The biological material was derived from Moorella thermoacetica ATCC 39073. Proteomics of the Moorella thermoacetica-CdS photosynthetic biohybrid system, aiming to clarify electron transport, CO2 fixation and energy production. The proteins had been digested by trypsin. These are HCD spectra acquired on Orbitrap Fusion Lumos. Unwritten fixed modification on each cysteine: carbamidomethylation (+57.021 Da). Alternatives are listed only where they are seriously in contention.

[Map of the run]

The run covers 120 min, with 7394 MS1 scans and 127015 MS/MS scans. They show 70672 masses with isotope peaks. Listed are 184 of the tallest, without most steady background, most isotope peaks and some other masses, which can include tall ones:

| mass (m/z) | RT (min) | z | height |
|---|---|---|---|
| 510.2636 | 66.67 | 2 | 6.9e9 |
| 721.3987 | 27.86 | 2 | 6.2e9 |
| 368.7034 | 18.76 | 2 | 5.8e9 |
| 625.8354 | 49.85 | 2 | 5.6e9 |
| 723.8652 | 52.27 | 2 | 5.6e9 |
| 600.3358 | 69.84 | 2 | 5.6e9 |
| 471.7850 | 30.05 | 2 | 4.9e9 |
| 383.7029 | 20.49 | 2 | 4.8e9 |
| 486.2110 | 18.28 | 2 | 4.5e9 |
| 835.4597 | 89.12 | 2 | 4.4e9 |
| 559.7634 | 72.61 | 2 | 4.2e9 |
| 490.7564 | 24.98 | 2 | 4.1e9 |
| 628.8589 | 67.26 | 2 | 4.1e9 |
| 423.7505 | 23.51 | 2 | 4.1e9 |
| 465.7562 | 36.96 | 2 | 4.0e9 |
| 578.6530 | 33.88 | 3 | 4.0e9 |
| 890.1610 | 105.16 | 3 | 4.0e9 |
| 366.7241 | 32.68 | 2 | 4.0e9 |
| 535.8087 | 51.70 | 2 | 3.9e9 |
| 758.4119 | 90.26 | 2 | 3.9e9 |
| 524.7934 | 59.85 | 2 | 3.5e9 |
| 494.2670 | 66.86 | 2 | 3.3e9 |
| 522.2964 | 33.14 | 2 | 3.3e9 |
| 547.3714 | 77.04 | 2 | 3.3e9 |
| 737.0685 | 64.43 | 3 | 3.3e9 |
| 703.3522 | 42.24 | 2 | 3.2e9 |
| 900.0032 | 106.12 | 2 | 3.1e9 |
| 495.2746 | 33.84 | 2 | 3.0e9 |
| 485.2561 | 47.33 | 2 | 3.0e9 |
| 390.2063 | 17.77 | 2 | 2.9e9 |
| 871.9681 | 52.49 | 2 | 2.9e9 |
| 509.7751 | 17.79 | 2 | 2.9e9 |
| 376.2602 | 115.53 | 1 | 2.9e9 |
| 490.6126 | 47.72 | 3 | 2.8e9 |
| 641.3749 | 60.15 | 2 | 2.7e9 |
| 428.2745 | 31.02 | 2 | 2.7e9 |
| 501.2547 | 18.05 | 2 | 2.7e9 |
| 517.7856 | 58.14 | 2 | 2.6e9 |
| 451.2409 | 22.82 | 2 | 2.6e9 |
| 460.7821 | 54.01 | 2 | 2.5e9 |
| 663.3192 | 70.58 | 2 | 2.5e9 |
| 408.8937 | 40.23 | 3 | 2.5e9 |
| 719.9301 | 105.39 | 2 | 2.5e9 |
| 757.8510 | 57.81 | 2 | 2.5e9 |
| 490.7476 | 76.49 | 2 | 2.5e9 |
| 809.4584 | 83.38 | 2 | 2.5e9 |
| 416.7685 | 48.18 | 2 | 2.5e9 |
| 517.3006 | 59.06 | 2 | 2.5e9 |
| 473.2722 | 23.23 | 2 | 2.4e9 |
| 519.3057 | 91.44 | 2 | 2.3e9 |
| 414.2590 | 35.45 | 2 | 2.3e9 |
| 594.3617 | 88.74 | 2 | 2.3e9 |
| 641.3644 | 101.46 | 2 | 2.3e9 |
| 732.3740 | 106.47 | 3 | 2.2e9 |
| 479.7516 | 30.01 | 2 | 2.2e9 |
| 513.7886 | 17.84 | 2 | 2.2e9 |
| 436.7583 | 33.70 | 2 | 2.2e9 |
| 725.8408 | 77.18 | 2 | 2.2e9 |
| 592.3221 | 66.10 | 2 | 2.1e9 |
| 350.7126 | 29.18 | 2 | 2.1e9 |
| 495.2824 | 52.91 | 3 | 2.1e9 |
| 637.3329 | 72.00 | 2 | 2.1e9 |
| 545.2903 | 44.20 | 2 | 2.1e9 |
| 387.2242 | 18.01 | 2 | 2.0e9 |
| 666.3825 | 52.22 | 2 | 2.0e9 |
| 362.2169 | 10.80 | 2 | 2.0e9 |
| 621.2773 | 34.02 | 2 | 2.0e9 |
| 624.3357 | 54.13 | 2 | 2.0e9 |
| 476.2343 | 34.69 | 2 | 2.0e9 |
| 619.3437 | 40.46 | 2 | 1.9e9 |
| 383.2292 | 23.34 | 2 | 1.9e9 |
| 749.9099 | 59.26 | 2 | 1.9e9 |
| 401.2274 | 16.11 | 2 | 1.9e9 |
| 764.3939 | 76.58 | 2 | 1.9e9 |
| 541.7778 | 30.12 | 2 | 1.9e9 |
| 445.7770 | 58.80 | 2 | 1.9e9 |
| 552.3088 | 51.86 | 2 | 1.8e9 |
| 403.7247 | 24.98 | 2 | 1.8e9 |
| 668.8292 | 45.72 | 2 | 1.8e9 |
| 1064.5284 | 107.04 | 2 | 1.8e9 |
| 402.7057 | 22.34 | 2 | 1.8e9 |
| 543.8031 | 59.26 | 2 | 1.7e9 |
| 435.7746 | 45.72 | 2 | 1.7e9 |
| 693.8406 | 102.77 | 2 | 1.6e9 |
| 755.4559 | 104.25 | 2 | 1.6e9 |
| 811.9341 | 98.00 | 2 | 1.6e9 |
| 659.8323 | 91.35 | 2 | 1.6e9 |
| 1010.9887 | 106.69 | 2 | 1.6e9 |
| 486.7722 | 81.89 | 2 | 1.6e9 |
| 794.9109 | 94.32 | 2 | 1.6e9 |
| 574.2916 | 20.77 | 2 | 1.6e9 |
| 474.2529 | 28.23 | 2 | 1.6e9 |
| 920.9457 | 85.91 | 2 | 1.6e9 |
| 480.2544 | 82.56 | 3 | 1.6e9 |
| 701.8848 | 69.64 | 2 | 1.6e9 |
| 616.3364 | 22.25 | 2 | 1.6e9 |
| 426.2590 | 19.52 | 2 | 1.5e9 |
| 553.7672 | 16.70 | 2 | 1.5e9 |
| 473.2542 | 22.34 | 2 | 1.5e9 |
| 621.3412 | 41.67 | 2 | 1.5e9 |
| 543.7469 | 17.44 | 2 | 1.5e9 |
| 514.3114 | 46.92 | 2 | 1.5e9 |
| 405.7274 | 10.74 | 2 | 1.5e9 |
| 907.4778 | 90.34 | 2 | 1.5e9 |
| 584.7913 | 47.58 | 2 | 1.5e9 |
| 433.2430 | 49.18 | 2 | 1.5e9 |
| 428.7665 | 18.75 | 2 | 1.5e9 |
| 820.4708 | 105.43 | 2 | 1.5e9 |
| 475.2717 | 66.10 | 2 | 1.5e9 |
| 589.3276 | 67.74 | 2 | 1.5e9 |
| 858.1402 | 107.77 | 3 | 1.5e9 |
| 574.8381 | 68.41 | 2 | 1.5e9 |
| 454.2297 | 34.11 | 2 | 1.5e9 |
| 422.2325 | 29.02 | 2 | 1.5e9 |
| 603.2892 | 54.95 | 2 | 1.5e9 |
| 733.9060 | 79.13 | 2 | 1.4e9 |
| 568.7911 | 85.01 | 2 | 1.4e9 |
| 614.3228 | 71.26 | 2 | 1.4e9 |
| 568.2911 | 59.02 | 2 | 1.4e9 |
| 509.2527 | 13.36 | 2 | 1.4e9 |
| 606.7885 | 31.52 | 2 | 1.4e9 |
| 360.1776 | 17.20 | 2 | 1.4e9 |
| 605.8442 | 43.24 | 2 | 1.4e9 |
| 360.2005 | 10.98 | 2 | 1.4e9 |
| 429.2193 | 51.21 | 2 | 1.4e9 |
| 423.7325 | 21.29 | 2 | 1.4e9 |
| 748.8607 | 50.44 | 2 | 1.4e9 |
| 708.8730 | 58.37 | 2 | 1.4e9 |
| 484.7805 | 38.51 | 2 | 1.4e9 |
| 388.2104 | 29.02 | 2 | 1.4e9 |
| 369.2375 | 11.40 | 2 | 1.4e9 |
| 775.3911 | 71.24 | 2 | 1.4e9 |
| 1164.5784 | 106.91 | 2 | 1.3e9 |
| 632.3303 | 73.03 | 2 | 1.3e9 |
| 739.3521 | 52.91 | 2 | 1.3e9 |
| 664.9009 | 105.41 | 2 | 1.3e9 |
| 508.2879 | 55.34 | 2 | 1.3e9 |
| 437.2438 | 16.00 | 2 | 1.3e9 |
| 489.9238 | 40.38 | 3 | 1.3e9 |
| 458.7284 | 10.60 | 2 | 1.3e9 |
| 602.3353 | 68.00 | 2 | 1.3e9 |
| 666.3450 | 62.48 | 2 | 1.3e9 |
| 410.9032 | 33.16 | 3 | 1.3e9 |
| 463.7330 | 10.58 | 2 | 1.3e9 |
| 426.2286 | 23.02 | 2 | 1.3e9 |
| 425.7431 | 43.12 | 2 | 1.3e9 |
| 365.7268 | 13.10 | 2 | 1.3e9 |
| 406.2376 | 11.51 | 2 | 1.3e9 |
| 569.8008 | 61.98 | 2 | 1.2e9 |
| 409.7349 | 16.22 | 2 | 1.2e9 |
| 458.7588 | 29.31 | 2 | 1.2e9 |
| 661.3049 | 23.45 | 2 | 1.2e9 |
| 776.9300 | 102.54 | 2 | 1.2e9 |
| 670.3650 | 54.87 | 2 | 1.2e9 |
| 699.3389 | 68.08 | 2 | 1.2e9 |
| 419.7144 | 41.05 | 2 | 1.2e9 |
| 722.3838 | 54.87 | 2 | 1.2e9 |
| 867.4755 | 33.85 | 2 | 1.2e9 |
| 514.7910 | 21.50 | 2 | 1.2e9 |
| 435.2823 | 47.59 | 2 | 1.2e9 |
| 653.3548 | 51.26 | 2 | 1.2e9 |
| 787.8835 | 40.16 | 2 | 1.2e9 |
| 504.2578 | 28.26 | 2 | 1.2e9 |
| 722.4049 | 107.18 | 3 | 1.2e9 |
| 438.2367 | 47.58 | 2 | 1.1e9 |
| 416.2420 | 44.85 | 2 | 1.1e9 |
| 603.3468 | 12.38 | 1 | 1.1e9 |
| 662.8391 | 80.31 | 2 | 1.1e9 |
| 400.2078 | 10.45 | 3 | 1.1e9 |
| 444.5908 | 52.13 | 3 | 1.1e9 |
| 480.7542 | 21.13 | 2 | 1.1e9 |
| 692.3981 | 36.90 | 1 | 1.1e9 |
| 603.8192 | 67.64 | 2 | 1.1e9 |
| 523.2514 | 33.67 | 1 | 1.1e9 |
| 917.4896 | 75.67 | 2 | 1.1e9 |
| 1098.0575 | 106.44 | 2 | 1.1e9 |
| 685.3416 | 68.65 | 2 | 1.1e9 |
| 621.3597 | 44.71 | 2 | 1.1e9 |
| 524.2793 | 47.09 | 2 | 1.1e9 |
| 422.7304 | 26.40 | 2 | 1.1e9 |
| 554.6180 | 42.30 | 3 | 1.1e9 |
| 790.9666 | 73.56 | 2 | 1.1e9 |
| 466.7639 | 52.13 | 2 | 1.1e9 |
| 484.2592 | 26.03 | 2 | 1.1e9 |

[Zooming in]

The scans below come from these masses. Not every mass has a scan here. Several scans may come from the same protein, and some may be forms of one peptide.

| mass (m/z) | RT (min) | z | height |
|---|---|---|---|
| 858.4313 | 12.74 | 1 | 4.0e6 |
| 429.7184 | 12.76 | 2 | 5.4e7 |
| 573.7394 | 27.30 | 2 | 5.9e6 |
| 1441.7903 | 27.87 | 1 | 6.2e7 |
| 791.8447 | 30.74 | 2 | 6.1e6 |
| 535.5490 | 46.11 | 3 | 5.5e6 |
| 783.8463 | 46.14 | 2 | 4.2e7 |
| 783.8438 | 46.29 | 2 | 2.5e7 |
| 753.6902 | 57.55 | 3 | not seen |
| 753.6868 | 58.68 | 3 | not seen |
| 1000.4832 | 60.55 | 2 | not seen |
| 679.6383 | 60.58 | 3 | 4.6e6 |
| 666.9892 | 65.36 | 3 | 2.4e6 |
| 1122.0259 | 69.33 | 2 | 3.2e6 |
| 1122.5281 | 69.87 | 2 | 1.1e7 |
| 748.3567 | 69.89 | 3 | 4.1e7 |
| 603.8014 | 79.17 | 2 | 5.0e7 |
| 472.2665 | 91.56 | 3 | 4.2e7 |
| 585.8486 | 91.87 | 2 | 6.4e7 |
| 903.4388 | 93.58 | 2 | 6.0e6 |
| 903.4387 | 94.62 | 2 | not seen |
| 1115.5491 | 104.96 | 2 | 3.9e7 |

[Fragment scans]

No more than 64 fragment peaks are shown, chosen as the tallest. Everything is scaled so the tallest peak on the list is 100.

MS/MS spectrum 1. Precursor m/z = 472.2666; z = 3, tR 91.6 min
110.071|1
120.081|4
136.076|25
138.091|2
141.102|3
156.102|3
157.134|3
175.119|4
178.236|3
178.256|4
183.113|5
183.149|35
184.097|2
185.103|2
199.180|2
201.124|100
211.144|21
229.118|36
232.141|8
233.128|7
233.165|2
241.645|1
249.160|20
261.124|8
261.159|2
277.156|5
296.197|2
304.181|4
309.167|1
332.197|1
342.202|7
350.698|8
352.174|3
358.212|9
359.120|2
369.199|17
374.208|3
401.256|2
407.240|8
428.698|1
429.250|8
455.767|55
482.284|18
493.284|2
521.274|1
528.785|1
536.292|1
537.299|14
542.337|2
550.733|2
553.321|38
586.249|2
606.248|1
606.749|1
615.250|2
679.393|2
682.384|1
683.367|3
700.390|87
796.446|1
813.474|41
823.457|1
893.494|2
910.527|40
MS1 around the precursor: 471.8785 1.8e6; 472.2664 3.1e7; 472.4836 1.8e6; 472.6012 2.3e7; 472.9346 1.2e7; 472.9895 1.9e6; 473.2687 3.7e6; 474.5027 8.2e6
Matched peaks:
110.071	imm. H
120.081	imm. F
136.076	imm. Y
175.119	y(1)+
183.149	PL-CO internal
185.103	y(3)++
201.124	a(2)+
211.144	PL internal
229.118	b(2)+
232.141	y(2)+
233.128	YP-CO internal
233.165	LF-CO internal
241.645	y(4)++
249.160	IY-CO internal
261.124	YP internal
261.159	LF internal
277.156	IY internal
332.197	LFA internal
342.202	b(3)+
350.698	y(6)++
352.174	y(3)-NH3+
358.212	PLF internal
369.199	y(3)+
374.208	IYP internal
407.240	y(7)++
429.250	PLFA internal
455.767	y(8)++
482.284	y(4)+
521.274	YPLF internal
528.785	y(9)-NH3++
536.292	y(5)-NH3+
537.299	y(9)++
542.337	PLFAI internal
553.321	y(5)+
679.393	PLFAIH internal
683.367	y(6)-NH3+
700.390	y(6)+
796.446	y(7)-NH3+
813.474	y(7)+
893.494	y(8)-NH3+
910.527	y(8)+
ID: DLIYPLFAIHGR - 0.99
Source protein: Delta-aminolevulinic acid dehydratase (Moth_1246, Q2RJ29)

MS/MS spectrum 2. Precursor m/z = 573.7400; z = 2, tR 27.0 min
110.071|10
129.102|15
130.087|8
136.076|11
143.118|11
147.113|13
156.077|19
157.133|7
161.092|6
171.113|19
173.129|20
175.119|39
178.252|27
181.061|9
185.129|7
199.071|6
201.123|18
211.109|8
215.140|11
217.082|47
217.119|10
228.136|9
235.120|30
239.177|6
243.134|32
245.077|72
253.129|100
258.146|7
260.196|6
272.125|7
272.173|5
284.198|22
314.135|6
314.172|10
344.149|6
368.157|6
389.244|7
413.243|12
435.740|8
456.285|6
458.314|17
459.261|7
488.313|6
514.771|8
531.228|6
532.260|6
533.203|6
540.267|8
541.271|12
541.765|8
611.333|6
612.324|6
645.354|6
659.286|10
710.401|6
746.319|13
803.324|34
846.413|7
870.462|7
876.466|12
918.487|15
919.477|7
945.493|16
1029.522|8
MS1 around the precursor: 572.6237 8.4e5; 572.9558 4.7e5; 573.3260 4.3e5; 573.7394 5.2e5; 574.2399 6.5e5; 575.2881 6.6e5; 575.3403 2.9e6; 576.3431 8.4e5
Matched peaks:
110.071	imm. H
136.076	imm. Y
156.077	y(1)+
217.082	a(2)+
235.120	y(2)-H2O+
245.077	b(2)+
253.129	y(2)+
344.149	b(3)+
368.157	y(3)+
531.228	y(4)+
659.286	y(6)+
746.319	y(7)+
803.324	y(8)+
ID: DEVGSGAYDPH - 0.99
Source protein: Delta-aminolevulinic acid dehydratase (Moth_1246, Q2RJ29)

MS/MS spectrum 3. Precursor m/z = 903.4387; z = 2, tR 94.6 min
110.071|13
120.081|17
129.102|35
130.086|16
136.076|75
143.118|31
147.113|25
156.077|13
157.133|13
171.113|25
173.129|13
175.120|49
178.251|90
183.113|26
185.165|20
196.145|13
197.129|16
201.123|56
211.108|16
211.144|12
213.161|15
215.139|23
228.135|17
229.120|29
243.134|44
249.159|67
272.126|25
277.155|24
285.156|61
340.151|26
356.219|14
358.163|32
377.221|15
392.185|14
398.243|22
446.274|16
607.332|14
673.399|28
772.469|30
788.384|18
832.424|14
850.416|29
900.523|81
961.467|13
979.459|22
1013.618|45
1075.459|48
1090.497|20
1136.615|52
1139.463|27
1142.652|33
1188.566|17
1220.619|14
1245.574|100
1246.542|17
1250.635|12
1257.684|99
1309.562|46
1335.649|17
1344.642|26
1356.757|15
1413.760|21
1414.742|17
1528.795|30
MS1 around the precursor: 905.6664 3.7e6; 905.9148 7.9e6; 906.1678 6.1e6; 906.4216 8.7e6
Matched peaks:
129.102	y(1)-H2O+
130.086	y(1)-NH3+
147.113	y(1)+
201.123	a(2)+
211.108	b(2)-H2O+
229.120	b(2)+
340.151	b(3)-H2O+
358.163	b(3)+
377.221	y(3)+
607.332	y(5)+
850.416	y(8)+
961.467	y(9)-H2O+
979.459	y(9)+
1090.497	y(10)-NH3+
1220.619	y(11)+
1335.649	y(12)+
ID: EVELDLQEGADMVMVK - 0.99
Source protein: Delta-aminolevulinic acid dehydratase (Moth_1246, Q2RJ29)

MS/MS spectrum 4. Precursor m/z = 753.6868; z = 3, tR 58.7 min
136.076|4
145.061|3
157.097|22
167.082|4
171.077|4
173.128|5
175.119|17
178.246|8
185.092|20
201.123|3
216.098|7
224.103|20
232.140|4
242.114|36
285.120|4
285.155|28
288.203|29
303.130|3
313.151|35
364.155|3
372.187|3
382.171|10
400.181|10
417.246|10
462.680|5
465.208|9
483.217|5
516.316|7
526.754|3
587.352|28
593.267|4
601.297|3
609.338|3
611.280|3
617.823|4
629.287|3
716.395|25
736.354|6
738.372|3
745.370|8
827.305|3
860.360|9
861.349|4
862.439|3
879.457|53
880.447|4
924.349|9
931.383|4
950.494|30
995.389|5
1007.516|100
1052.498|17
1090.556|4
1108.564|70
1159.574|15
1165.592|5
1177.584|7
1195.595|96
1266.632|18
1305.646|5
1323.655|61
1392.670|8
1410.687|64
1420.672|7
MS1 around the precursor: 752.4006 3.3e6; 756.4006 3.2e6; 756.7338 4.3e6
Matched peaks:
175.119	y(1)+
232.140	y(2)+
462.680	y(8)++
526.754	b(11)++
609.338	b(6)+
738.372	b(7)+
827.305	y(7)+
860.360	y(8)-CH4SO+
924.349	y(8)+
995.389	y(9)+
1052.498	b(11)+
1165.592	b(12)+
ID: TALSHVEAGADIVAPSDMM(+15.99)DGR - 0.50; else TALSHVEAGADIVAPSDM(+15.99)MDGR - 0.35
The fragments leave the site open.
Source protein: Delta-aminolevulinic acid dehydratase (Moth_1246, Q2RJ29)

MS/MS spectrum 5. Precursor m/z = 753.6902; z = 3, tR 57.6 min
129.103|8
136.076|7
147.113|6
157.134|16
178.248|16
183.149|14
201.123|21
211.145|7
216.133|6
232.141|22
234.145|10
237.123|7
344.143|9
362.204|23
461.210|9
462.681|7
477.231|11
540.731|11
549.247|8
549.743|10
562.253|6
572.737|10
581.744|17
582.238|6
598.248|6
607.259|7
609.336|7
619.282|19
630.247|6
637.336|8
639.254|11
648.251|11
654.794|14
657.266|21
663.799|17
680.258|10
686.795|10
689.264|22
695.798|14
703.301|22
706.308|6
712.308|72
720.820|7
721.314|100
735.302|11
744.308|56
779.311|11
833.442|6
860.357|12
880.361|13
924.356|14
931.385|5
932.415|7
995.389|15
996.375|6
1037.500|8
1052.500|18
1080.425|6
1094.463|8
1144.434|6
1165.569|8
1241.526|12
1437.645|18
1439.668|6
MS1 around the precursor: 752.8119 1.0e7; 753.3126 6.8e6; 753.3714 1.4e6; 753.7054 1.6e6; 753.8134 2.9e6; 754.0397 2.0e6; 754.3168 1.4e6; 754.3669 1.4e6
Matched peaks:
232.141	y(2)+
462.681	y(8)++
609.336	b(6)+
860.357	y(8)-CH4SO+
924.356	y(8)+
995.389	y(9)+
1052.500	b(11)+
1094.463	y(10)+
ID: TALSHVEAGADIVAPSDM(+15.99)MDGR - 0.50; else TALSHVEAGADIVAPSDMM(+15.99)DGR - 0.40
The fragments leave the site open.
Source protein: Delta-aminolevulinic acid dehydratase (Moth_1246, Q2RJ29)
Another precursor seems to contribute: AIPLTTSHPVFVDTCGTGGDGR/3 at m/z 753.37, with y(5)+ 461.210, y(7)+ 619.282, y(8)+ 779.311, y(9)+ 880.361, y(12)+ 1241.526, y(14)+ 1437.645

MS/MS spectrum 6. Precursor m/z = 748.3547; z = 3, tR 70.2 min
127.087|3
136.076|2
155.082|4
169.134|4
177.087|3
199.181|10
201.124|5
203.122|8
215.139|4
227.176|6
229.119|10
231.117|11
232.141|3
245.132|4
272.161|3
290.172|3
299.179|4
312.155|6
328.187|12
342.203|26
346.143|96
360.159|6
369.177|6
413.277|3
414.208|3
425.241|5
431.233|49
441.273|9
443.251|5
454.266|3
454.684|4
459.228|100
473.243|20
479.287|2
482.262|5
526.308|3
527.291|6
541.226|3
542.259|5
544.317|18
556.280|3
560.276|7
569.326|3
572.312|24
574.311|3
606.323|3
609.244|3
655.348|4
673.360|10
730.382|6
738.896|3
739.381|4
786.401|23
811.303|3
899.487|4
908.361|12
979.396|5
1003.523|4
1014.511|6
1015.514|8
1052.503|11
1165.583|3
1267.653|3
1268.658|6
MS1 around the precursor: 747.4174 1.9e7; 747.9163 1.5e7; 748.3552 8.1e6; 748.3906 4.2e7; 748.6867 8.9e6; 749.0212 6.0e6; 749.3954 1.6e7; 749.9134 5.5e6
Matched peaks:
155.082	b(2)-H2O+
232.141	y(2)+
454.684	y(8)++
609.244	y(5)+
811.303	y(7)+
908.361	y(8)+
979.396	y(9)+
1052.503	b(11)+
1165.583	b(12)+
ID: TALSHVEAGADIVAPSDMMDGR - 0.90
Source protein: Delta-aminolevulinic acid dehydratase (Moth_1246, Q2RJ29)

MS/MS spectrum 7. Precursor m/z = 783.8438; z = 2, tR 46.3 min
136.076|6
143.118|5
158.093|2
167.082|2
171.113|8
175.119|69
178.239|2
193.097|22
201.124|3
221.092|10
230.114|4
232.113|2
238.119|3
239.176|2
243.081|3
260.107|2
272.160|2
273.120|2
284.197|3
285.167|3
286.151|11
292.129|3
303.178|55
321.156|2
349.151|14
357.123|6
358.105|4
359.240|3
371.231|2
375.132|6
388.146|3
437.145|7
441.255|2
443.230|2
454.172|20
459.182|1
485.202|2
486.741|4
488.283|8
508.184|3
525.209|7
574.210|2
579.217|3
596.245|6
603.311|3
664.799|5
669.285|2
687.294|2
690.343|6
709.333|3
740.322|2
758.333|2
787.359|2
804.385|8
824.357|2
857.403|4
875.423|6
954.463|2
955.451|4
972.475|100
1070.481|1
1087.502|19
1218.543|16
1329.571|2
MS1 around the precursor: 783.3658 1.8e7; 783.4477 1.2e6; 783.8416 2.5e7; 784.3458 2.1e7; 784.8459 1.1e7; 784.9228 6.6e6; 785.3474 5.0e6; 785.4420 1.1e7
Matched peaks:
136.076	imm. Y
158.093	y(1)-NH3+
175.119	y(1)+
193.097	a(2)+
221.092	b(2)+
232.113	QM-CO internal
260.107	QM internal
273.120	ANS internal
292.129	YQ internal
321.156	a(3)+
349.151	b(3)+
359.240	y(3)+
375.132	QMD internal
388.146	ANSD internal
485.202	PANSD internal
486.741	y(9)++
488.283	y(4)+
603.311	y(5)+
664.799	y(12)-H2O++
690.343	y(6)+
787.359	y(7)-NH3+
804.385	y(7)+
875.423	y(8)+
954.463	y(9)-H2O+
955.451	y(9)-NH3+
972.475	y(9)+
1070.481	y(10)-NH3+
1087.502	y(10)+
1218.543	y(11)+
1329.571	y(12)-NH3+
ID: GYQMDPANSDEALR - 0.99
Source protein: Delta-aminolevulinic acid dehydratase (Moth_1246, Q2RJ29)

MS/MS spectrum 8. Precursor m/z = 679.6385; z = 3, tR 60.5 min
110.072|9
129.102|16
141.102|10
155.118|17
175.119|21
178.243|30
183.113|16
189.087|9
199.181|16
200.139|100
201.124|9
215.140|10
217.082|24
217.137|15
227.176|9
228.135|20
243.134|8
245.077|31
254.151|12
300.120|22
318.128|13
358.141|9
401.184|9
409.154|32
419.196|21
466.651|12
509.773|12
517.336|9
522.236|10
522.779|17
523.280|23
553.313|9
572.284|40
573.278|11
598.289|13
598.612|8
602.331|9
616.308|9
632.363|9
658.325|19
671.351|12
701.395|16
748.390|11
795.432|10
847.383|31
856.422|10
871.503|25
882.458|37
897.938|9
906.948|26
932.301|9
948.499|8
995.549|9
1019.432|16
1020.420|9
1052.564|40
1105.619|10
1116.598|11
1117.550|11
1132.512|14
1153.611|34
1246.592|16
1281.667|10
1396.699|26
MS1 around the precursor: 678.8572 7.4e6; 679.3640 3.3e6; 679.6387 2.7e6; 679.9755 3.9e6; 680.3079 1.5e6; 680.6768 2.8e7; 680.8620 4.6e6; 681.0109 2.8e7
Matched peaks:
110.072	imm. H
175.119	y(1)+
217.082	a(2)+
245.077	b(2)+
553.313	y(10)++
602.331	y(5)+
701.395	y(6)+
847.383	y(16)++
871.503	y(8)+
932.301	b(9)+
1105.619	y(10)+
ID: DEVGSGAYDPHGIVQEAVR, carrying a calcium ion in place of two protons (+37.947 Da) at an undetermined site - 0.40
Source protein: Delta-aminolevulinic acid dehydratase (Moth_1246, Q2RJ29), if the peptide is right

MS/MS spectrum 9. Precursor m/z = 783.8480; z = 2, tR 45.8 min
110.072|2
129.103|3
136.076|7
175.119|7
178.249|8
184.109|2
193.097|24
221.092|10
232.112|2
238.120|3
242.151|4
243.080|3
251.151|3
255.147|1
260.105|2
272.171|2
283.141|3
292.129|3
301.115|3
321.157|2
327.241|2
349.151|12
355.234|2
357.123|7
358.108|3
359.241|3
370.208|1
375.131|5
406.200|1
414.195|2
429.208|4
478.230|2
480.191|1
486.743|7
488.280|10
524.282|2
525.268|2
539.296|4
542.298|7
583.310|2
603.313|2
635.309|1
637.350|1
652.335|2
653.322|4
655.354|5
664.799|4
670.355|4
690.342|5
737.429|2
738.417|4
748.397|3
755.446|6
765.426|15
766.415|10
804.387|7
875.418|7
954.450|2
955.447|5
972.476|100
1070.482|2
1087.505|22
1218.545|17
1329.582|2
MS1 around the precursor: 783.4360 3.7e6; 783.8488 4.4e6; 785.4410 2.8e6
The same precursor as scan 7. The peaks in common include scan 7's y(5)+, y(6)+, y(7)+, y(8)+, y(9)+, y(9)++, y(10)+ and y(11)+.
Matched peaks:
136.076	imm. Y
175.119	y(1)+
193.097	a(2)+
221.092	b(2)+
232.112	QM-CO internal
260.105	QM internal
283.141	PAN internal
292.129	YQ internal
321.157	a(3)+
349.151	b(3)+
359.241	y(3)+
375.131	QMD internal
429.208	y(8)-H2O++
478.230	y(9)-NH3++
480.191	b(4)+
486.743	y(9)++
488.280	y(4)+
603.313	y(5)+
664.799	y(12)-H2O++
690.342	y(6)+
804.387	y(7)+
875.418	y(8)+
955.447	y(9)-NH3+
972.476	y(9)+
1070.482	y(10)-NH3+
1087.505	y(10)+
1218.545	y(11)+
1329.582	y(12)-NH3+
ID: GYQMDPANSDEALR - 0.99
Source protein: Delta-aminolevulinic acid dehydratase (Moth_1246, Q2RJ29)

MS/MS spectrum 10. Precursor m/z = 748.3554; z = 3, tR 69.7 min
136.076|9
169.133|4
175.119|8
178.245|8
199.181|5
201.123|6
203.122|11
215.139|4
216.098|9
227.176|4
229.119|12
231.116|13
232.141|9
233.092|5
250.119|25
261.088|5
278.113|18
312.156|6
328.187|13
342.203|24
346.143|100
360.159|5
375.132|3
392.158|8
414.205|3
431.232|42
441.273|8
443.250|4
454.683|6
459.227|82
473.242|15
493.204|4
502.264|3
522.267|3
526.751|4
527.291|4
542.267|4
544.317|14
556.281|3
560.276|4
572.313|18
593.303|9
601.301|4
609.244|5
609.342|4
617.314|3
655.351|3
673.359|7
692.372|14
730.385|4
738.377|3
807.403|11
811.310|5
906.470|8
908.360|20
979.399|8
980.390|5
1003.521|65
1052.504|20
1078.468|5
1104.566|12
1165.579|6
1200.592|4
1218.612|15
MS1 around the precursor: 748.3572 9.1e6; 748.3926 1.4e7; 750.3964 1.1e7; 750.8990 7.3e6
The same precursor as scan 6. Shared peaks include scan 6's b(11)+, b(12)+, y(2)+, y(5)+, y(7)+, y(8)+, y(8)++ and y(9)+.
Matched peaks:
175.119	y(1)+
232.141	y(2)+
454.683	y(8)++
526.751	b(11)++
609.244	y(5)+
609.342	b(6)+
738.377	b(7)+
811.310	y(7)+
908.360	y(8)+
979.399	y(9)+
1052.504	b(11)+
1078.468	y(10)+
1165.579	b(12)+
ID: TALSHVEAGADIVAPSDMMDGR - 0.90
Source protein: Delta-aminolevulinic acid dehydratase (Moth_1246, Q2RJ29)

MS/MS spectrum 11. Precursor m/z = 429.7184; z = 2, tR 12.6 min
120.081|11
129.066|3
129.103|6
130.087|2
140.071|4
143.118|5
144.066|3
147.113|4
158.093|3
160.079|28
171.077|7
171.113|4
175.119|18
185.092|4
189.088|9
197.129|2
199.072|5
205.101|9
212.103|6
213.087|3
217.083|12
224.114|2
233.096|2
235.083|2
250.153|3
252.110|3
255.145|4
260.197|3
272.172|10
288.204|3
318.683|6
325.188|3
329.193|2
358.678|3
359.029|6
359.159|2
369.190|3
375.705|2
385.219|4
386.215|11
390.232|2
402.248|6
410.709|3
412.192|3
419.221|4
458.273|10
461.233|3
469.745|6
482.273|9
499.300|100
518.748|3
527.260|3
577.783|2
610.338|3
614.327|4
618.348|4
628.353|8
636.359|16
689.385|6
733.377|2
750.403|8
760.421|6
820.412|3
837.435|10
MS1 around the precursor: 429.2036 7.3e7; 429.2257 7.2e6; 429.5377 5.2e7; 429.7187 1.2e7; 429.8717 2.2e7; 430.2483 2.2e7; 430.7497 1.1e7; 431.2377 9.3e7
Matched peaks:
158.093	y(1)-NH3+
175.119	y(1)+
213.087	b(2)-H2O+
250.153	y(4)++
255.145	y(2)-NH3+
272.172	y(2)+
325.188	INP internal
369.190	y(3)-NH3+
386.215	y(3)+
482.273	y(4)-NH3+
499.300	y(4)+
610.338	y(5)-H2O+
ID: ETEINPR - 0.99
Source protein: Delta-aminolevulinic acid dehydratase (Moth_1246, Q2RJ29)
Another precursor seems to contribute: MTDTSNHPNIR/3 at m/z 429.20, with b(2)+ 233.096, y(2)+ 288.204, y(3)+ 402.248, y(5)+ 636.359, y(6)+ 750.403, y(7)+ 837.435

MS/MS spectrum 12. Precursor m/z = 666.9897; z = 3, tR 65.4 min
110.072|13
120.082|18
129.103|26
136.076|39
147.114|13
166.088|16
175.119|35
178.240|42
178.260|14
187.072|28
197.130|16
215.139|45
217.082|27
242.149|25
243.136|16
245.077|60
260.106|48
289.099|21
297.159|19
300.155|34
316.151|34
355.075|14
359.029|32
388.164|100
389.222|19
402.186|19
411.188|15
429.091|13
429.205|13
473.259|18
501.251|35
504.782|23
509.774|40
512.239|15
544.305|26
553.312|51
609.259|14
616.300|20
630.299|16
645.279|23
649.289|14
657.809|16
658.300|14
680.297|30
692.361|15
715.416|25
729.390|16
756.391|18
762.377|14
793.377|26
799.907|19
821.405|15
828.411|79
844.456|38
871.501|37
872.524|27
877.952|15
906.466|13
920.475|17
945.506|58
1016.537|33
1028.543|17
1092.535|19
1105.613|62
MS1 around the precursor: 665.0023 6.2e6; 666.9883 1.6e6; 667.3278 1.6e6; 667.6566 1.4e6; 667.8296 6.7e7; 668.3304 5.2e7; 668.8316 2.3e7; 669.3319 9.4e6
Matched peaks:
110.072	imm. H
136.076	imm. Y
175.119	y(1)+
217.082	a(2)+
245.077	b(2)+
316.151	a(3)+
504.782	y(9)++
544.305	y(10)-H2O++
553.312	y(10)++
692.361	y(12)++
756.391	y(14)++
799.907	y(15)++
828.411	y(16)++
871.501	y(8)+
877.952	y(17)++
1105.613	y(10)+
ID: DEVGSGAYDPHGIVQEAVR - 0.99
Source protein: Delta-aminolevulinic acid dehydratase (Moth_1246, Q2RJ29)
Another precursor seems to contribute: EIGELIADAM(+15.99)EK/2 at m/z 667.82, with y(1)+ 147.114, b(2)+ 243.136, b(3)+ 300.155, y(5)+ 609.259, y(6)+ 680.297, y(7)+ 793.377, y(8)+ 906.466

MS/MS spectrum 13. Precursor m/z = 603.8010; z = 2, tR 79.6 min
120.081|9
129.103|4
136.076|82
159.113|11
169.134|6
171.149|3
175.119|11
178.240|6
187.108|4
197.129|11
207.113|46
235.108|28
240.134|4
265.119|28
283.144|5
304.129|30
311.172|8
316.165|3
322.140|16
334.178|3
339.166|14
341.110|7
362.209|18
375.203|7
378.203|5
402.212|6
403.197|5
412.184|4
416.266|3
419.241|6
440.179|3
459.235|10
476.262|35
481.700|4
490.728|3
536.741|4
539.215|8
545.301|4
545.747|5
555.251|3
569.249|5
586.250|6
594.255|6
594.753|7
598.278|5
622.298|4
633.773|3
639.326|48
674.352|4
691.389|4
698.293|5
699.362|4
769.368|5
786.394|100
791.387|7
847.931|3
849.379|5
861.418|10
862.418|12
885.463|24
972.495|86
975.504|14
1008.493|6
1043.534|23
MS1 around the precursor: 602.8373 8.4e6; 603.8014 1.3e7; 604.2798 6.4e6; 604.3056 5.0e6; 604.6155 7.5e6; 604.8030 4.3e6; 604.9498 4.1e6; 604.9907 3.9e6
Matched peaks:
120.081	imm. F
136.076	imm. Y
159.113	SV-CO internal
175.119	y(1)+
187.108	SV internal
207.113	a(2)+
235.108	b(2)+
304.129	b(3)-H2O+
316.165	SVF-H2O internal
322.140	b(3)+
334.178	SVF internal
402.212	y(3)-NH3+
403.197	b(4)-H2O+
419.241	y(3)+
459.235	y(4)-NH3+
476.262	y(4)+
622.298	y(5)-NH3+
639.326	y(5)+
769.368	y(6)-NH3+
786.394	y(6)+
885.463	y(7)+
972.495	y(8)+
1043.534	y(9)+
ID: YASVFYGPFR - 0.99
Source protein: Delta-aminolevulinic acid dehydratase (Moth_1246, Q2RJ29)

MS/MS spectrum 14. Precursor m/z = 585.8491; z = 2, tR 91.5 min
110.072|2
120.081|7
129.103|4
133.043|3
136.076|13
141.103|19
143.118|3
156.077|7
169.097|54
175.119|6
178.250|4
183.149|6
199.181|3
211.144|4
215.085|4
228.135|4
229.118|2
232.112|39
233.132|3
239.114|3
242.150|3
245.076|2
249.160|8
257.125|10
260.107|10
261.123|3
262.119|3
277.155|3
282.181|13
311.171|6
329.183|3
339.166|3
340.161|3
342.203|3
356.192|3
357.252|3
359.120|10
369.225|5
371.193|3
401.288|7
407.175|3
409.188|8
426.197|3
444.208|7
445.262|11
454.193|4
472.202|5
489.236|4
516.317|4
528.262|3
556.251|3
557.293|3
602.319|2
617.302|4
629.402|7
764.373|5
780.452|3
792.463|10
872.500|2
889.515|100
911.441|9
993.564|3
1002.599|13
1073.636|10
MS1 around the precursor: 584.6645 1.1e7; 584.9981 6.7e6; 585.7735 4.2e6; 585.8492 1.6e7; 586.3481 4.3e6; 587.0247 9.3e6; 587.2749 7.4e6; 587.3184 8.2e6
Matched peaks:
136.076	imm. Y
141.103	a(2)+
169.097	b(2)+
175.119	y(1)+
183.149	LP-CO internal
211.144	LP internal
229.118	LD internal
249.160	YL-CO internal
261.123	PY internal
277.155	YL internal
282.181	b(3)+
342.203	LDI internal
401.288	y(3)+
445.262	y(7)++
489.236	PYLD internal
516.317	y(4)+
602.319	PYLDI internal
629.402	y(5)+
792.463	y(6)+
889.515	y(7)+
1002.599	y(8)+
1073.636	y(9)+
ID: PALPYLDIIR - 0.99
Source protein: Delta-aminolevulinic acid dehydratase (Moth_1246, Q2RJ29)

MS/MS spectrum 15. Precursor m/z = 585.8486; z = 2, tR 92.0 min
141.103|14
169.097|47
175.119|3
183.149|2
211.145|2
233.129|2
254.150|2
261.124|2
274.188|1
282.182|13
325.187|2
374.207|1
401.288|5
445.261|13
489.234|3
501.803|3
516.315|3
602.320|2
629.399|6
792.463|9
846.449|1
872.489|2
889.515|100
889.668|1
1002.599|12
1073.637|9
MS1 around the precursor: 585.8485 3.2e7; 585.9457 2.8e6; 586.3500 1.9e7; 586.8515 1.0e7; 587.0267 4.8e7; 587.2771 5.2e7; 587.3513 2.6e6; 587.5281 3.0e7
Same precursor as scan 14. Shared peaks include that scan's y(3)+, y(4)+, y(5)+, y(6)+, y(7)+, y(7)++, y(8)+ and y(9)+.
Matched peaks:
141.103	a(2)+
169.097	b(2)+
175.119	y(1)+
183.149	LP-CO internal
211.145	LP internal
233.129	PY-CO internal
261.124	PY internal
282.182	b(3)+
374.207	LPY internal
401.288	y(3)+
445.261	y(7)++
489.234	PYLD internal
501.803	y(8)++
516.315	y(4)+
602.320	PYLDI internal
629.399	y(5)+
792.463	y(6)+
872.489	y(7)-NH3+
889.515	y(7)+
1002.599	y(8)+
1073.637	y(9)+
ID: PALPYLDIIR - 0.99
Source protein: Delta-aminolevulinic acid dehydratase (Moth_1246, Q2RJ29)

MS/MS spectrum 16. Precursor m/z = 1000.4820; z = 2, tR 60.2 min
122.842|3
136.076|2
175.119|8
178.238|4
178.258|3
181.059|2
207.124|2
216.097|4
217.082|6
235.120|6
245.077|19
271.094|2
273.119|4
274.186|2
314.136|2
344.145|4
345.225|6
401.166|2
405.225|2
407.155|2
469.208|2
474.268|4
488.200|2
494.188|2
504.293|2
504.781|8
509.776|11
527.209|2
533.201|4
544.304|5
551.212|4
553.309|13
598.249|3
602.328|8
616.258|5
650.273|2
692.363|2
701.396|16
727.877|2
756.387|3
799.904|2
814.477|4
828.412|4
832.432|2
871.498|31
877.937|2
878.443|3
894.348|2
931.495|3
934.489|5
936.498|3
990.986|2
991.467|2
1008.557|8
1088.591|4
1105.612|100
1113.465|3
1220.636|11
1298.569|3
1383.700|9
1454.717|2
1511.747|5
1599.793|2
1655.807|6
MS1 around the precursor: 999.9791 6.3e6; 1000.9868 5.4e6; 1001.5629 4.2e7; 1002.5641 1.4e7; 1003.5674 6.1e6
Matched peaks:
136.076	imm. Y
175.119	y(1)+
207.124	PH-CO internal
216.097	SGA internal
217.082	a(2)+
235.120	PH internal
245.077	b(2)+
273.119	GSGA internal
274.186	y(2)+
344.145	b(3)+
345.225	y(3)+
401.166	b(4)+
405.225	PHGI internal
407.155	GAYD internal
474.268	y(4)+
488.200	b(5)+
504.293	PHGIV internal
504.781	y(9)++
527.209	b(6)-H2O+
544.304	y(10)-H2O++
553.309	y(10)++
598.249	b(7)-H2O+
602.328	y(5)+
616.258	b(7)+
692.363	y(12)++
701.396	y(6)+
727.877	y(13)++
756.387	y(14)++
799.904	y(15)++
814.477	y(7)+
828.412	y(16)++
871.498	y(8)+
877.937	y(17)++
878.443	y(17)++ isotope
894.348	b(9)+
990.986	precursor-H2O++
991.467	precursor-NH3++
1008.557	y(9)+
1088.591	y(10)-NH3+
1105.612	y(10)+
1220.636	y(11)+
1298.569	b(13)+
1383.700	y(12)+
1454.717	y(13)+
1511.747	y(14)+
1655.807	y(16)+
ID: DEVGSGAYDPHGIVQEAVR as its M+1 isotope - 0.99
Source protein: Delta-aminolevulinic acid dehydratase (Moth_1246, Q2RJ29)

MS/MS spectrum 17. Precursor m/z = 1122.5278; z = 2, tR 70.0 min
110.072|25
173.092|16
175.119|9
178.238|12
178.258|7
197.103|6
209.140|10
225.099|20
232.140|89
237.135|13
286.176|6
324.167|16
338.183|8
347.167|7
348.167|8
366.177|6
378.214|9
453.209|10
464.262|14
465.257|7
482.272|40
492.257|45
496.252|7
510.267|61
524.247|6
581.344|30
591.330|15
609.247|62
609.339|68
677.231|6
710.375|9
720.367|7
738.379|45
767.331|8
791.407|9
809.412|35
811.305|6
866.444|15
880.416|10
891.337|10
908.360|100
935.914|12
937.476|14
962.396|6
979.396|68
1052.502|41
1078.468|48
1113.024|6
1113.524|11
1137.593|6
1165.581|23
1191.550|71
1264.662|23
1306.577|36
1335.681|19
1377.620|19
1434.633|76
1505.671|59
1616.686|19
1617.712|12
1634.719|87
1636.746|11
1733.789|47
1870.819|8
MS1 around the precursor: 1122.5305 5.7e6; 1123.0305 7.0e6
Matched peaks:
110.072	imm. H
173.092	b(2)+
175.119	y(1)+
197.103	SH-CO internal
209.140	HV-CO internal
225.099	SH internal
232.140	y(2)+
237.135	HV internal
286.176	b(3)+
324.167	SHV internal
338.183	LSH internal
347.167	y(3)+
348.167	HVE-H2O internal
366.177	HVE internal
453.209	SHVE internal
482.272	a(5)+
492.257	b(5)-H2O+
510.267	b(5)+
581.344	a(6)+
591.330	b(6)-H2O+
609.247	y(5)+
609.339	b(6)+
677.231	PSDMMD internal
720.367	b(7)-H2O+
738.379	b(7)+
791.407	b(8)-H2O+
809.412	b(8)+
811.305	y(7)+
866.444	b(9)+
891.337	y(8)-NH3+
908.360	y(8)+
935.914	y(18)++
937.476	b(10)+
979.396	y(9)+
1052.502	b(11)+
1078.468	y(10)+
1113.024	precursor-H2O++
1113.524	precursor-NH3++
1137.593	a(12)+
1165.581	b(12)+
1191.550	y(11)+
1264.662	b(13)+
1306.577	y(12)+
1335.681	b(14)+
1377.620	y(13)+
1434.633	y(14)+
1505.671	y(15)+
1616.686	y(16)-H2O+
1617.712	y(16)-NH3+
1634.719	y(16)+
1733.789	y(17)+
1870.819	y(18)+
ID: TALSHVEAGADIVAPSDMMDGR as its M+1 isotope - 0.99
Source protein: Delta-aminolevulinic acid dehydratase (Moth_1246, Q2RJ29)

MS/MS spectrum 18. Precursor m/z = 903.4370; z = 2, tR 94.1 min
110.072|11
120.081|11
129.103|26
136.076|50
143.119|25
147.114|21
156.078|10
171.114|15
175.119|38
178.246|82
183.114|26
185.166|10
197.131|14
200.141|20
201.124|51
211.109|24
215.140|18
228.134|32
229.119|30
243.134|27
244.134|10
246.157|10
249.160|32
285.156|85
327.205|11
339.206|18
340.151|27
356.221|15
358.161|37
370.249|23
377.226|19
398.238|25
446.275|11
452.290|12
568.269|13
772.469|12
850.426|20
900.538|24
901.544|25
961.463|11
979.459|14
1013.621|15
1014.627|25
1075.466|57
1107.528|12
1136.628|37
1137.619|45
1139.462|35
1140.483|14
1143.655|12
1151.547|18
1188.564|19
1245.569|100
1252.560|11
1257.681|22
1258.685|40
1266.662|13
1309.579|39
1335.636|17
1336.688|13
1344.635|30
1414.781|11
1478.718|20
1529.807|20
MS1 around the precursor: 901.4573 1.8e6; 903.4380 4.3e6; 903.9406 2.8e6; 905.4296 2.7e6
Same precursor as scan 3. Shared peaks include scan 3's b(2)+, b(3)+, y(1)+, y(3)+, y(8)+, y(9)+ and y(12)+.
Matched peaks:
129.103	y(1)-H2O+
147.114	y(1)+
201.124	a(2)+
211.109	b(2)-H2O+
229.119	b(2)+
340.151	b(3)-H2O+
358.161	b(3)+
377.226	y(3)+
568.269	b(5)-H2O+
850.426	y(8)+
961.463	y(9)-H2O+
979.459	y(9)+
1107.528	y(10)+
1335.636	y(12)+
ID: EVELDLQEGADMVMVK - 0.99
Source protein: Delta-aminolevulinic acid dehydratase (Moth_1246, Q2RJ29)

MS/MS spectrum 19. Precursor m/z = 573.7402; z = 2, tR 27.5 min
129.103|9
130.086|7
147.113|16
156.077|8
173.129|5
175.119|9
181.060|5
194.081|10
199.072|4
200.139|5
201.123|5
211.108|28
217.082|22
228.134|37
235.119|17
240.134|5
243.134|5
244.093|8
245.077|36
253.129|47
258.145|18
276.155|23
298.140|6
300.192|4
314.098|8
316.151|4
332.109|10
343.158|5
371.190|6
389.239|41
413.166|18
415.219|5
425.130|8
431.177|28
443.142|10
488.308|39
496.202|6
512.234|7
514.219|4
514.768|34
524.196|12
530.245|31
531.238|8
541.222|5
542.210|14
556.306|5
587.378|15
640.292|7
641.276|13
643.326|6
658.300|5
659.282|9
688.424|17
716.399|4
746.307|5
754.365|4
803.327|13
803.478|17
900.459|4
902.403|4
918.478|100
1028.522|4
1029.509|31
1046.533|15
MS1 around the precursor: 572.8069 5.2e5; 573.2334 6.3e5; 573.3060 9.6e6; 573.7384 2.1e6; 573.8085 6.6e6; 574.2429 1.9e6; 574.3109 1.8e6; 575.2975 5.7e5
The same precursor as scan 2 and at about the same time. Shared peaks include scan 2's b(2)+, y(1)+, y(2)+, y(6)+, y(7)+ and y(8)+.
Matched peaks:
156.077	y(1)+
217.082	a(2)+
235.119	y(2)-H2O+
245.077	b(2)+
253.129	y(2)+
316.151	a(3)+
641.276	y(6)-H2O+
659.282	y(6)+
746.307	y(7)+
803.327	y(8)+
902.403	y(9)+
ID: DEVGSGAYDPH - 0.99
Source protein: Delta-aminolevulinic acid dehydratase (Moth_1246, Q2RJ29)

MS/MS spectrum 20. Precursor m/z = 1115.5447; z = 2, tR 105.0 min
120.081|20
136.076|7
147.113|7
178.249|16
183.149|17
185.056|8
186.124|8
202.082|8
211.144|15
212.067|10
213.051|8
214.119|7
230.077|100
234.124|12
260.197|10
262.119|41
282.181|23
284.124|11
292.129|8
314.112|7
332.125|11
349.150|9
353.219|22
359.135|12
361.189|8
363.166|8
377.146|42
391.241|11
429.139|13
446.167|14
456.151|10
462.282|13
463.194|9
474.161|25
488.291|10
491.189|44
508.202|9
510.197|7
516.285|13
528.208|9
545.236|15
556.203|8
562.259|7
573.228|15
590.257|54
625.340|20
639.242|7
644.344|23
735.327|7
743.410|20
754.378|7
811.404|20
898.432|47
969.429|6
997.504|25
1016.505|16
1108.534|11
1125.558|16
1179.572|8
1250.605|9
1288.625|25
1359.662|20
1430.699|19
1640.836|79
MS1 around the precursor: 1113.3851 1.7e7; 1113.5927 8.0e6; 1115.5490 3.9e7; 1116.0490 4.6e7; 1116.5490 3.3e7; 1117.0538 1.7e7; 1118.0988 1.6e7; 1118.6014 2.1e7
Matched peaks:
120.081	imm. F
136.076	imm. Y
147.113	y(1)+
183.149	PL-CO internal
186.124	NV-CO internal
202.082	a(2)+
211.144	PL internal
212.067	b(2)-H2O+
213.051	b(2)-NH3+
214.119	NV internal
230.077	b(2)+
234.124	NF-CO internal
260.197	y(2)+
262.119	NF internal
282.181	PLA internal
292.129	YQ internal
349.150	a(3)+
353.219	PLAA internal
359.135	b(3)-H2O+
361.189	FNV internal
363.166	AYQ internal
377.146	b(3)+
391.241	y(3)+
463.194	a(4)+
474.161	b(4)-NH3+
491.189	b(4)+
516.285	PLAAY internal
562.259	a(5)+
573.228	b(5)-NH3+
590.257	b(5)+
625.340	y(5)+
644.344	PLAAYQ internal
754.378	y(6)+
811.404	y(7)+
898.432	y(8)+
997.504	y(9)+
1108.534	y(10)-NH3+
1125.558	y(10)+
1288.625	y(11)+
1359.662	y(12)+
1430.699	y(13)+
1640.836	y(15)+
ID: DNFNVPLAAYQVSGEYAMLK - 0.99
Source protein: Delta-aminolevulinic acid dehydratase (Moth_1246, Q2RJ29)

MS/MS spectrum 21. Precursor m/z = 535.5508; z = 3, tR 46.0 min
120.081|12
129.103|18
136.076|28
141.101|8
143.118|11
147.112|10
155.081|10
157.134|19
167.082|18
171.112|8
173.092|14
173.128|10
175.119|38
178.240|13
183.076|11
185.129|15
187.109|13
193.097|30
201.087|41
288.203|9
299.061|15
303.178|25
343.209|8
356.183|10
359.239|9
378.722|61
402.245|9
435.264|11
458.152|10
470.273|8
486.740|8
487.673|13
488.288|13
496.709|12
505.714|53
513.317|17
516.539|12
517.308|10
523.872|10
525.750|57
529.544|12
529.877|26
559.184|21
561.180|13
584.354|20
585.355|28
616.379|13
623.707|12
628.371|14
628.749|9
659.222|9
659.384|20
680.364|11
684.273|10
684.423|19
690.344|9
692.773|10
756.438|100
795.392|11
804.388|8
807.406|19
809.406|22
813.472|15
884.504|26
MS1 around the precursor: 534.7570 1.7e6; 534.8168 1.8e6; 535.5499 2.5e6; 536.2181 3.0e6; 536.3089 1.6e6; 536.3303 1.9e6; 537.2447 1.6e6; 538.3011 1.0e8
Compared with scan 9, this peptide measures about 37.95 Da heavier. Shared peaks include scan 9's y(1)+, y(3)+, y(4)+, y(6)+, y(7)+ and y(9)++.
Matched peaks:
136.076	imm. Y
175.119	y(1)+
193.097	a(2)+
288.203	y(2)+
359.239	y(3)+
470.273	y(4)-H2O+
486.740	y(9)++
488.288	y(4)+
516.539	y(13)+++
529.544	precursor-H2O+++
529.877	precursor-NH3+++
628.749	y(11)++
684.273	y(12)-NH3++
690.344	y(6)+
692.773	y(12)++
804.388	y(7)+
ID: GYQMDPANSDEALR with a calcium ion in place of two protons (+37.947 Da) (unlocalised) - 0.75
Source protein: Delta-aminolevulinic acid dehydratase (Moth_1246, Q2RJ29), if the peptide is right

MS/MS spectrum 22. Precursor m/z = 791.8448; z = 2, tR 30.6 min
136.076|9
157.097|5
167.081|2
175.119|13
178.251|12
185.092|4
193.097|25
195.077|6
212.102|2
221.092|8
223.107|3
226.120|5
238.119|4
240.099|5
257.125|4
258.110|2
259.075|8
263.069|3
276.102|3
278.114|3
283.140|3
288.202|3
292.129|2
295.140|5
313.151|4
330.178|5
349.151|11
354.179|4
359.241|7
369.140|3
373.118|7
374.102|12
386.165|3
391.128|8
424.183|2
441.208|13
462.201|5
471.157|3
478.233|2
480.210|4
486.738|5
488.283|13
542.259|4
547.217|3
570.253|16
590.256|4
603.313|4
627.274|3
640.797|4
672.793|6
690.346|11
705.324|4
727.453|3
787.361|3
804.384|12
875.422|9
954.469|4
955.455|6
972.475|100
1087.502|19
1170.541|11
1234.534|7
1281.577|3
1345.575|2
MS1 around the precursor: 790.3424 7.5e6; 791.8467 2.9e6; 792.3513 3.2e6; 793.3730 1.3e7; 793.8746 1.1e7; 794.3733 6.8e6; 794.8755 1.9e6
Relative to scan 9, this peptide measures about 15.99 Da heavier. Recurring here: that scan's y(4)+, y(5)+, y(6)+, y(7)+, y(8)+, y(9)+, y(9)++ and y(10)+. Shifted by that mass: that scan's y(11)+ to 1234.534.
Matched peaks:
136.076	imm. Y
175.119	y(1)+
193.097	a(2)+
221.092	b(2)+
263.069	M(+15.99)D internal
276.102	QM(+15.99) internal
283.140	PAN internal
288.202	y(2)+
292.129	YQ internal
349.151	b(3)+
359.241	y(3)+
391.128	QM(+15.99)D internal
478.233	y(9)-NH3++
486.738	y(9)++
488.283	y(4)+
547.217	b(5)-CH4SO+
603.313	y(5)+
672.793	y(12)-H2O++
690.346	y(6)+
787.361	y(7)-NH3+
804.384	y(7)+
875.422	y(8)+
954.469	y(9)-H2O+
955.455	y(9)-NH3+
972.475	y(9)+
1087.502	y(10)+
1170.541	y(11)-CH4SO+
1234.534	y(11)+
1345.575	y(12)-NH3+
ID: GYQM(+15.99)DPANSDEALR - 0.99
Source protein: Delta-aminolevulinic acid dehydratase (Moth_1246, Q2RJ29)

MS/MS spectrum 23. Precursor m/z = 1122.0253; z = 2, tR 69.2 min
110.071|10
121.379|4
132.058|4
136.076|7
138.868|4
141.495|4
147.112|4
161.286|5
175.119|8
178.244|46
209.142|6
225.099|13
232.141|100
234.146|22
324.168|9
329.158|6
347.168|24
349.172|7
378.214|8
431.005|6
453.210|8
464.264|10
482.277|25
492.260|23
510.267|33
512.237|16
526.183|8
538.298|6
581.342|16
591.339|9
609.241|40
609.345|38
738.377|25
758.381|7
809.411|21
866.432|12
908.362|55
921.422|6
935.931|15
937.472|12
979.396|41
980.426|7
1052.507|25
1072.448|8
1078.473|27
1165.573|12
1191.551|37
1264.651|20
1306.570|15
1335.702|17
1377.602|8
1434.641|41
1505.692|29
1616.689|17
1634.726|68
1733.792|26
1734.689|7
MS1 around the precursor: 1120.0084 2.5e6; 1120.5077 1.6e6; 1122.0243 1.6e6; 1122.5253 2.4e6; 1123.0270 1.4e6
The same neutral mass as scan 6, in a different charge state. Shared peaks include that scan's b(11)+, b(12)+, y(2)+, y(5)+, y(8)+ and y(9)+.
Matched peaks:
110.071	imm. H
175.119	y(1)+
225.099	SH internal
232.141	y(2)+
324.168	SHV internal
329.158	y(3)-H2O+
347.168	y(3)+
453.210	SHVE internal
492.260	b(5)-H2O+
510.267	b(5)+
581.342	a(6)+
609.241	y(5)+
609.345	b(6)+
738.377	b(7)+
809.411	b(8)+
866.432	b(9)+
908.362	y(8)+
935.931	y(18)++
937.472	b(10)+
979.396	y(9)+
1052.507	b(11)+
1078.473	y(10)+
1165.573	b(12)+
1191.551	y(11)+
1264.651	b(13)+
1306.570	y(12)+
1335.702	b(14)+
1377.602	y(13)+
1434.641	y(14)+
1505.692	y(15)+
1616.689	y(16)-H2O+
1634.726	y(16)+
1733.792	y(17)+
ID: TALSHVEAGADIVAPSDMMDGR - 0.99
Source protein: Delta-aminolevulinic acid dehydratase (Moth_1246, Q2RJ29)

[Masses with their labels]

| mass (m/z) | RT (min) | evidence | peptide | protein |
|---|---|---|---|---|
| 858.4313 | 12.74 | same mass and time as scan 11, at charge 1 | ETEINPR | Delta-aminolevulinic acid dehydratase (Q2RJ29) |
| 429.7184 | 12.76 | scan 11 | ETEINPR | Delta-aminolevulinic acid dehydratase (Q2RJ29) |
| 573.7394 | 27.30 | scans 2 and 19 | DEVGSGAYDPH | Delta-aminolevulinic acid dehydratase (Q2RJ29) |
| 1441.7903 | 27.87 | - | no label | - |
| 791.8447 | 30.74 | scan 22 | GYQM(+15.99)DPANSDEALR | Delta-aminolevulinic acid dehydratase (Q2RJ29) |
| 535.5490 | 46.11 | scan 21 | GYQMDPANSDEALR + a calcium ion in place of two protons (+37.947 Da) (site open) (uncertain) | Delta-aminolevulinic acid dehydratase (Q2RJ29), if the peptide is right |
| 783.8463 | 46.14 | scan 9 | GYQMDPANSDEALR | Delta-aminolevulinic acid dehydratase (Q2RJ29) |
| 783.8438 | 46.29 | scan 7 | GYQMDPANSDEALR | Delta-aminolevulinic acid dehydratase (Q2RJ29) |
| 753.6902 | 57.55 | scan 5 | TALSHVEAGADIVAPSDM(+15.99)MDGR (site uncertain) | Delta-aminolevulinic acid dehydratase (Q2RJ29) |
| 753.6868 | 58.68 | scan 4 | TALSHVEAGADIVAPSDMM(+15.99)DGR (site uncertain) | Delta-aminolevulinic acid dehydratase (Q2RJ29) |
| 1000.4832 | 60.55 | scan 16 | DEVGSGAYDPHGIVQEAVR as its M+1 isotope | Delta-aminolevulinic acid dehydratase (Q2RJ29) |
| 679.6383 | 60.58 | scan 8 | DEVGSGAYDPHGIVQEAVR with a calcium ion in place of two protons (+37.947 Da); the site is not settled (only a guess) | Delta-aminolevulinic acid dehydratase (Q2RJ29), if the peptide is right |
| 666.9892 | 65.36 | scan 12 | DEVGSGAYDPHGIVQEAVR | Delta-aminolevulinic acid dehydratase (Q2RJ29) |
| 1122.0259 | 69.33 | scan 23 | TALSHVEAGADIVAPSDMMDGR | Delta-aminolevulinic acid dehydratase (Q2RJ29) |
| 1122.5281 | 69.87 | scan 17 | TALSHVEAGADIVAPSDMMDGR as its M+1 isotope | Delta-aminolevulinic acid dehydratase (Q2RJ29) |
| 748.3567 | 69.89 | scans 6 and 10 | TALSHVEAGADIVAPSDMMDGR | Delta-aminolevulinic acid dehydratase (Q2RJ29) |
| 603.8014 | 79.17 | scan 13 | YASVFYGPFR | Delta-aminolevulinic acid dehydratase (Q2RJ29) |
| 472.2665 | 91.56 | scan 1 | DLIYPLFAIHGR | Delta-aminolevulinic acid dehydratase (Q2RJ29) |
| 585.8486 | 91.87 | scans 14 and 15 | PALPYLDIIR | Delta-aminolevulinic acid dehydratase (Q2RJ29) |
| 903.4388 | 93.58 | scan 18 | EVELDLQEGADMVMVK | Delta-aminolevulinic acid dehydratase (Q2RJ29) |
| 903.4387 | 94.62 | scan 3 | EVELDLQEGADMVMVK | Delta-aminolevulinic acid dehydratase (Q2RJ29) |
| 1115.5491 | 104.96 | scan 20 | DNFNVPLAAYQVSGEYAMLK | Delta-aminolevulinic acid dehydratase (Q2RJ29) |

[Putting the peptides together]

- Scans 1, 2, 3, 4, 5, 6, 7, 9, 10, 11, 12, 13, 14, 15, 16, 17, 18, 19, 20, 22 and 23: 10 peptides of Delta-aminolevulinic acid dehydratase (Moth_1246, Q2RJ29). These scans cover residues 24-42, 87-105, 151-172, 197-206, 220-259 and 263-282 of its 324 residues. Scans 8 and 21 may belong here too.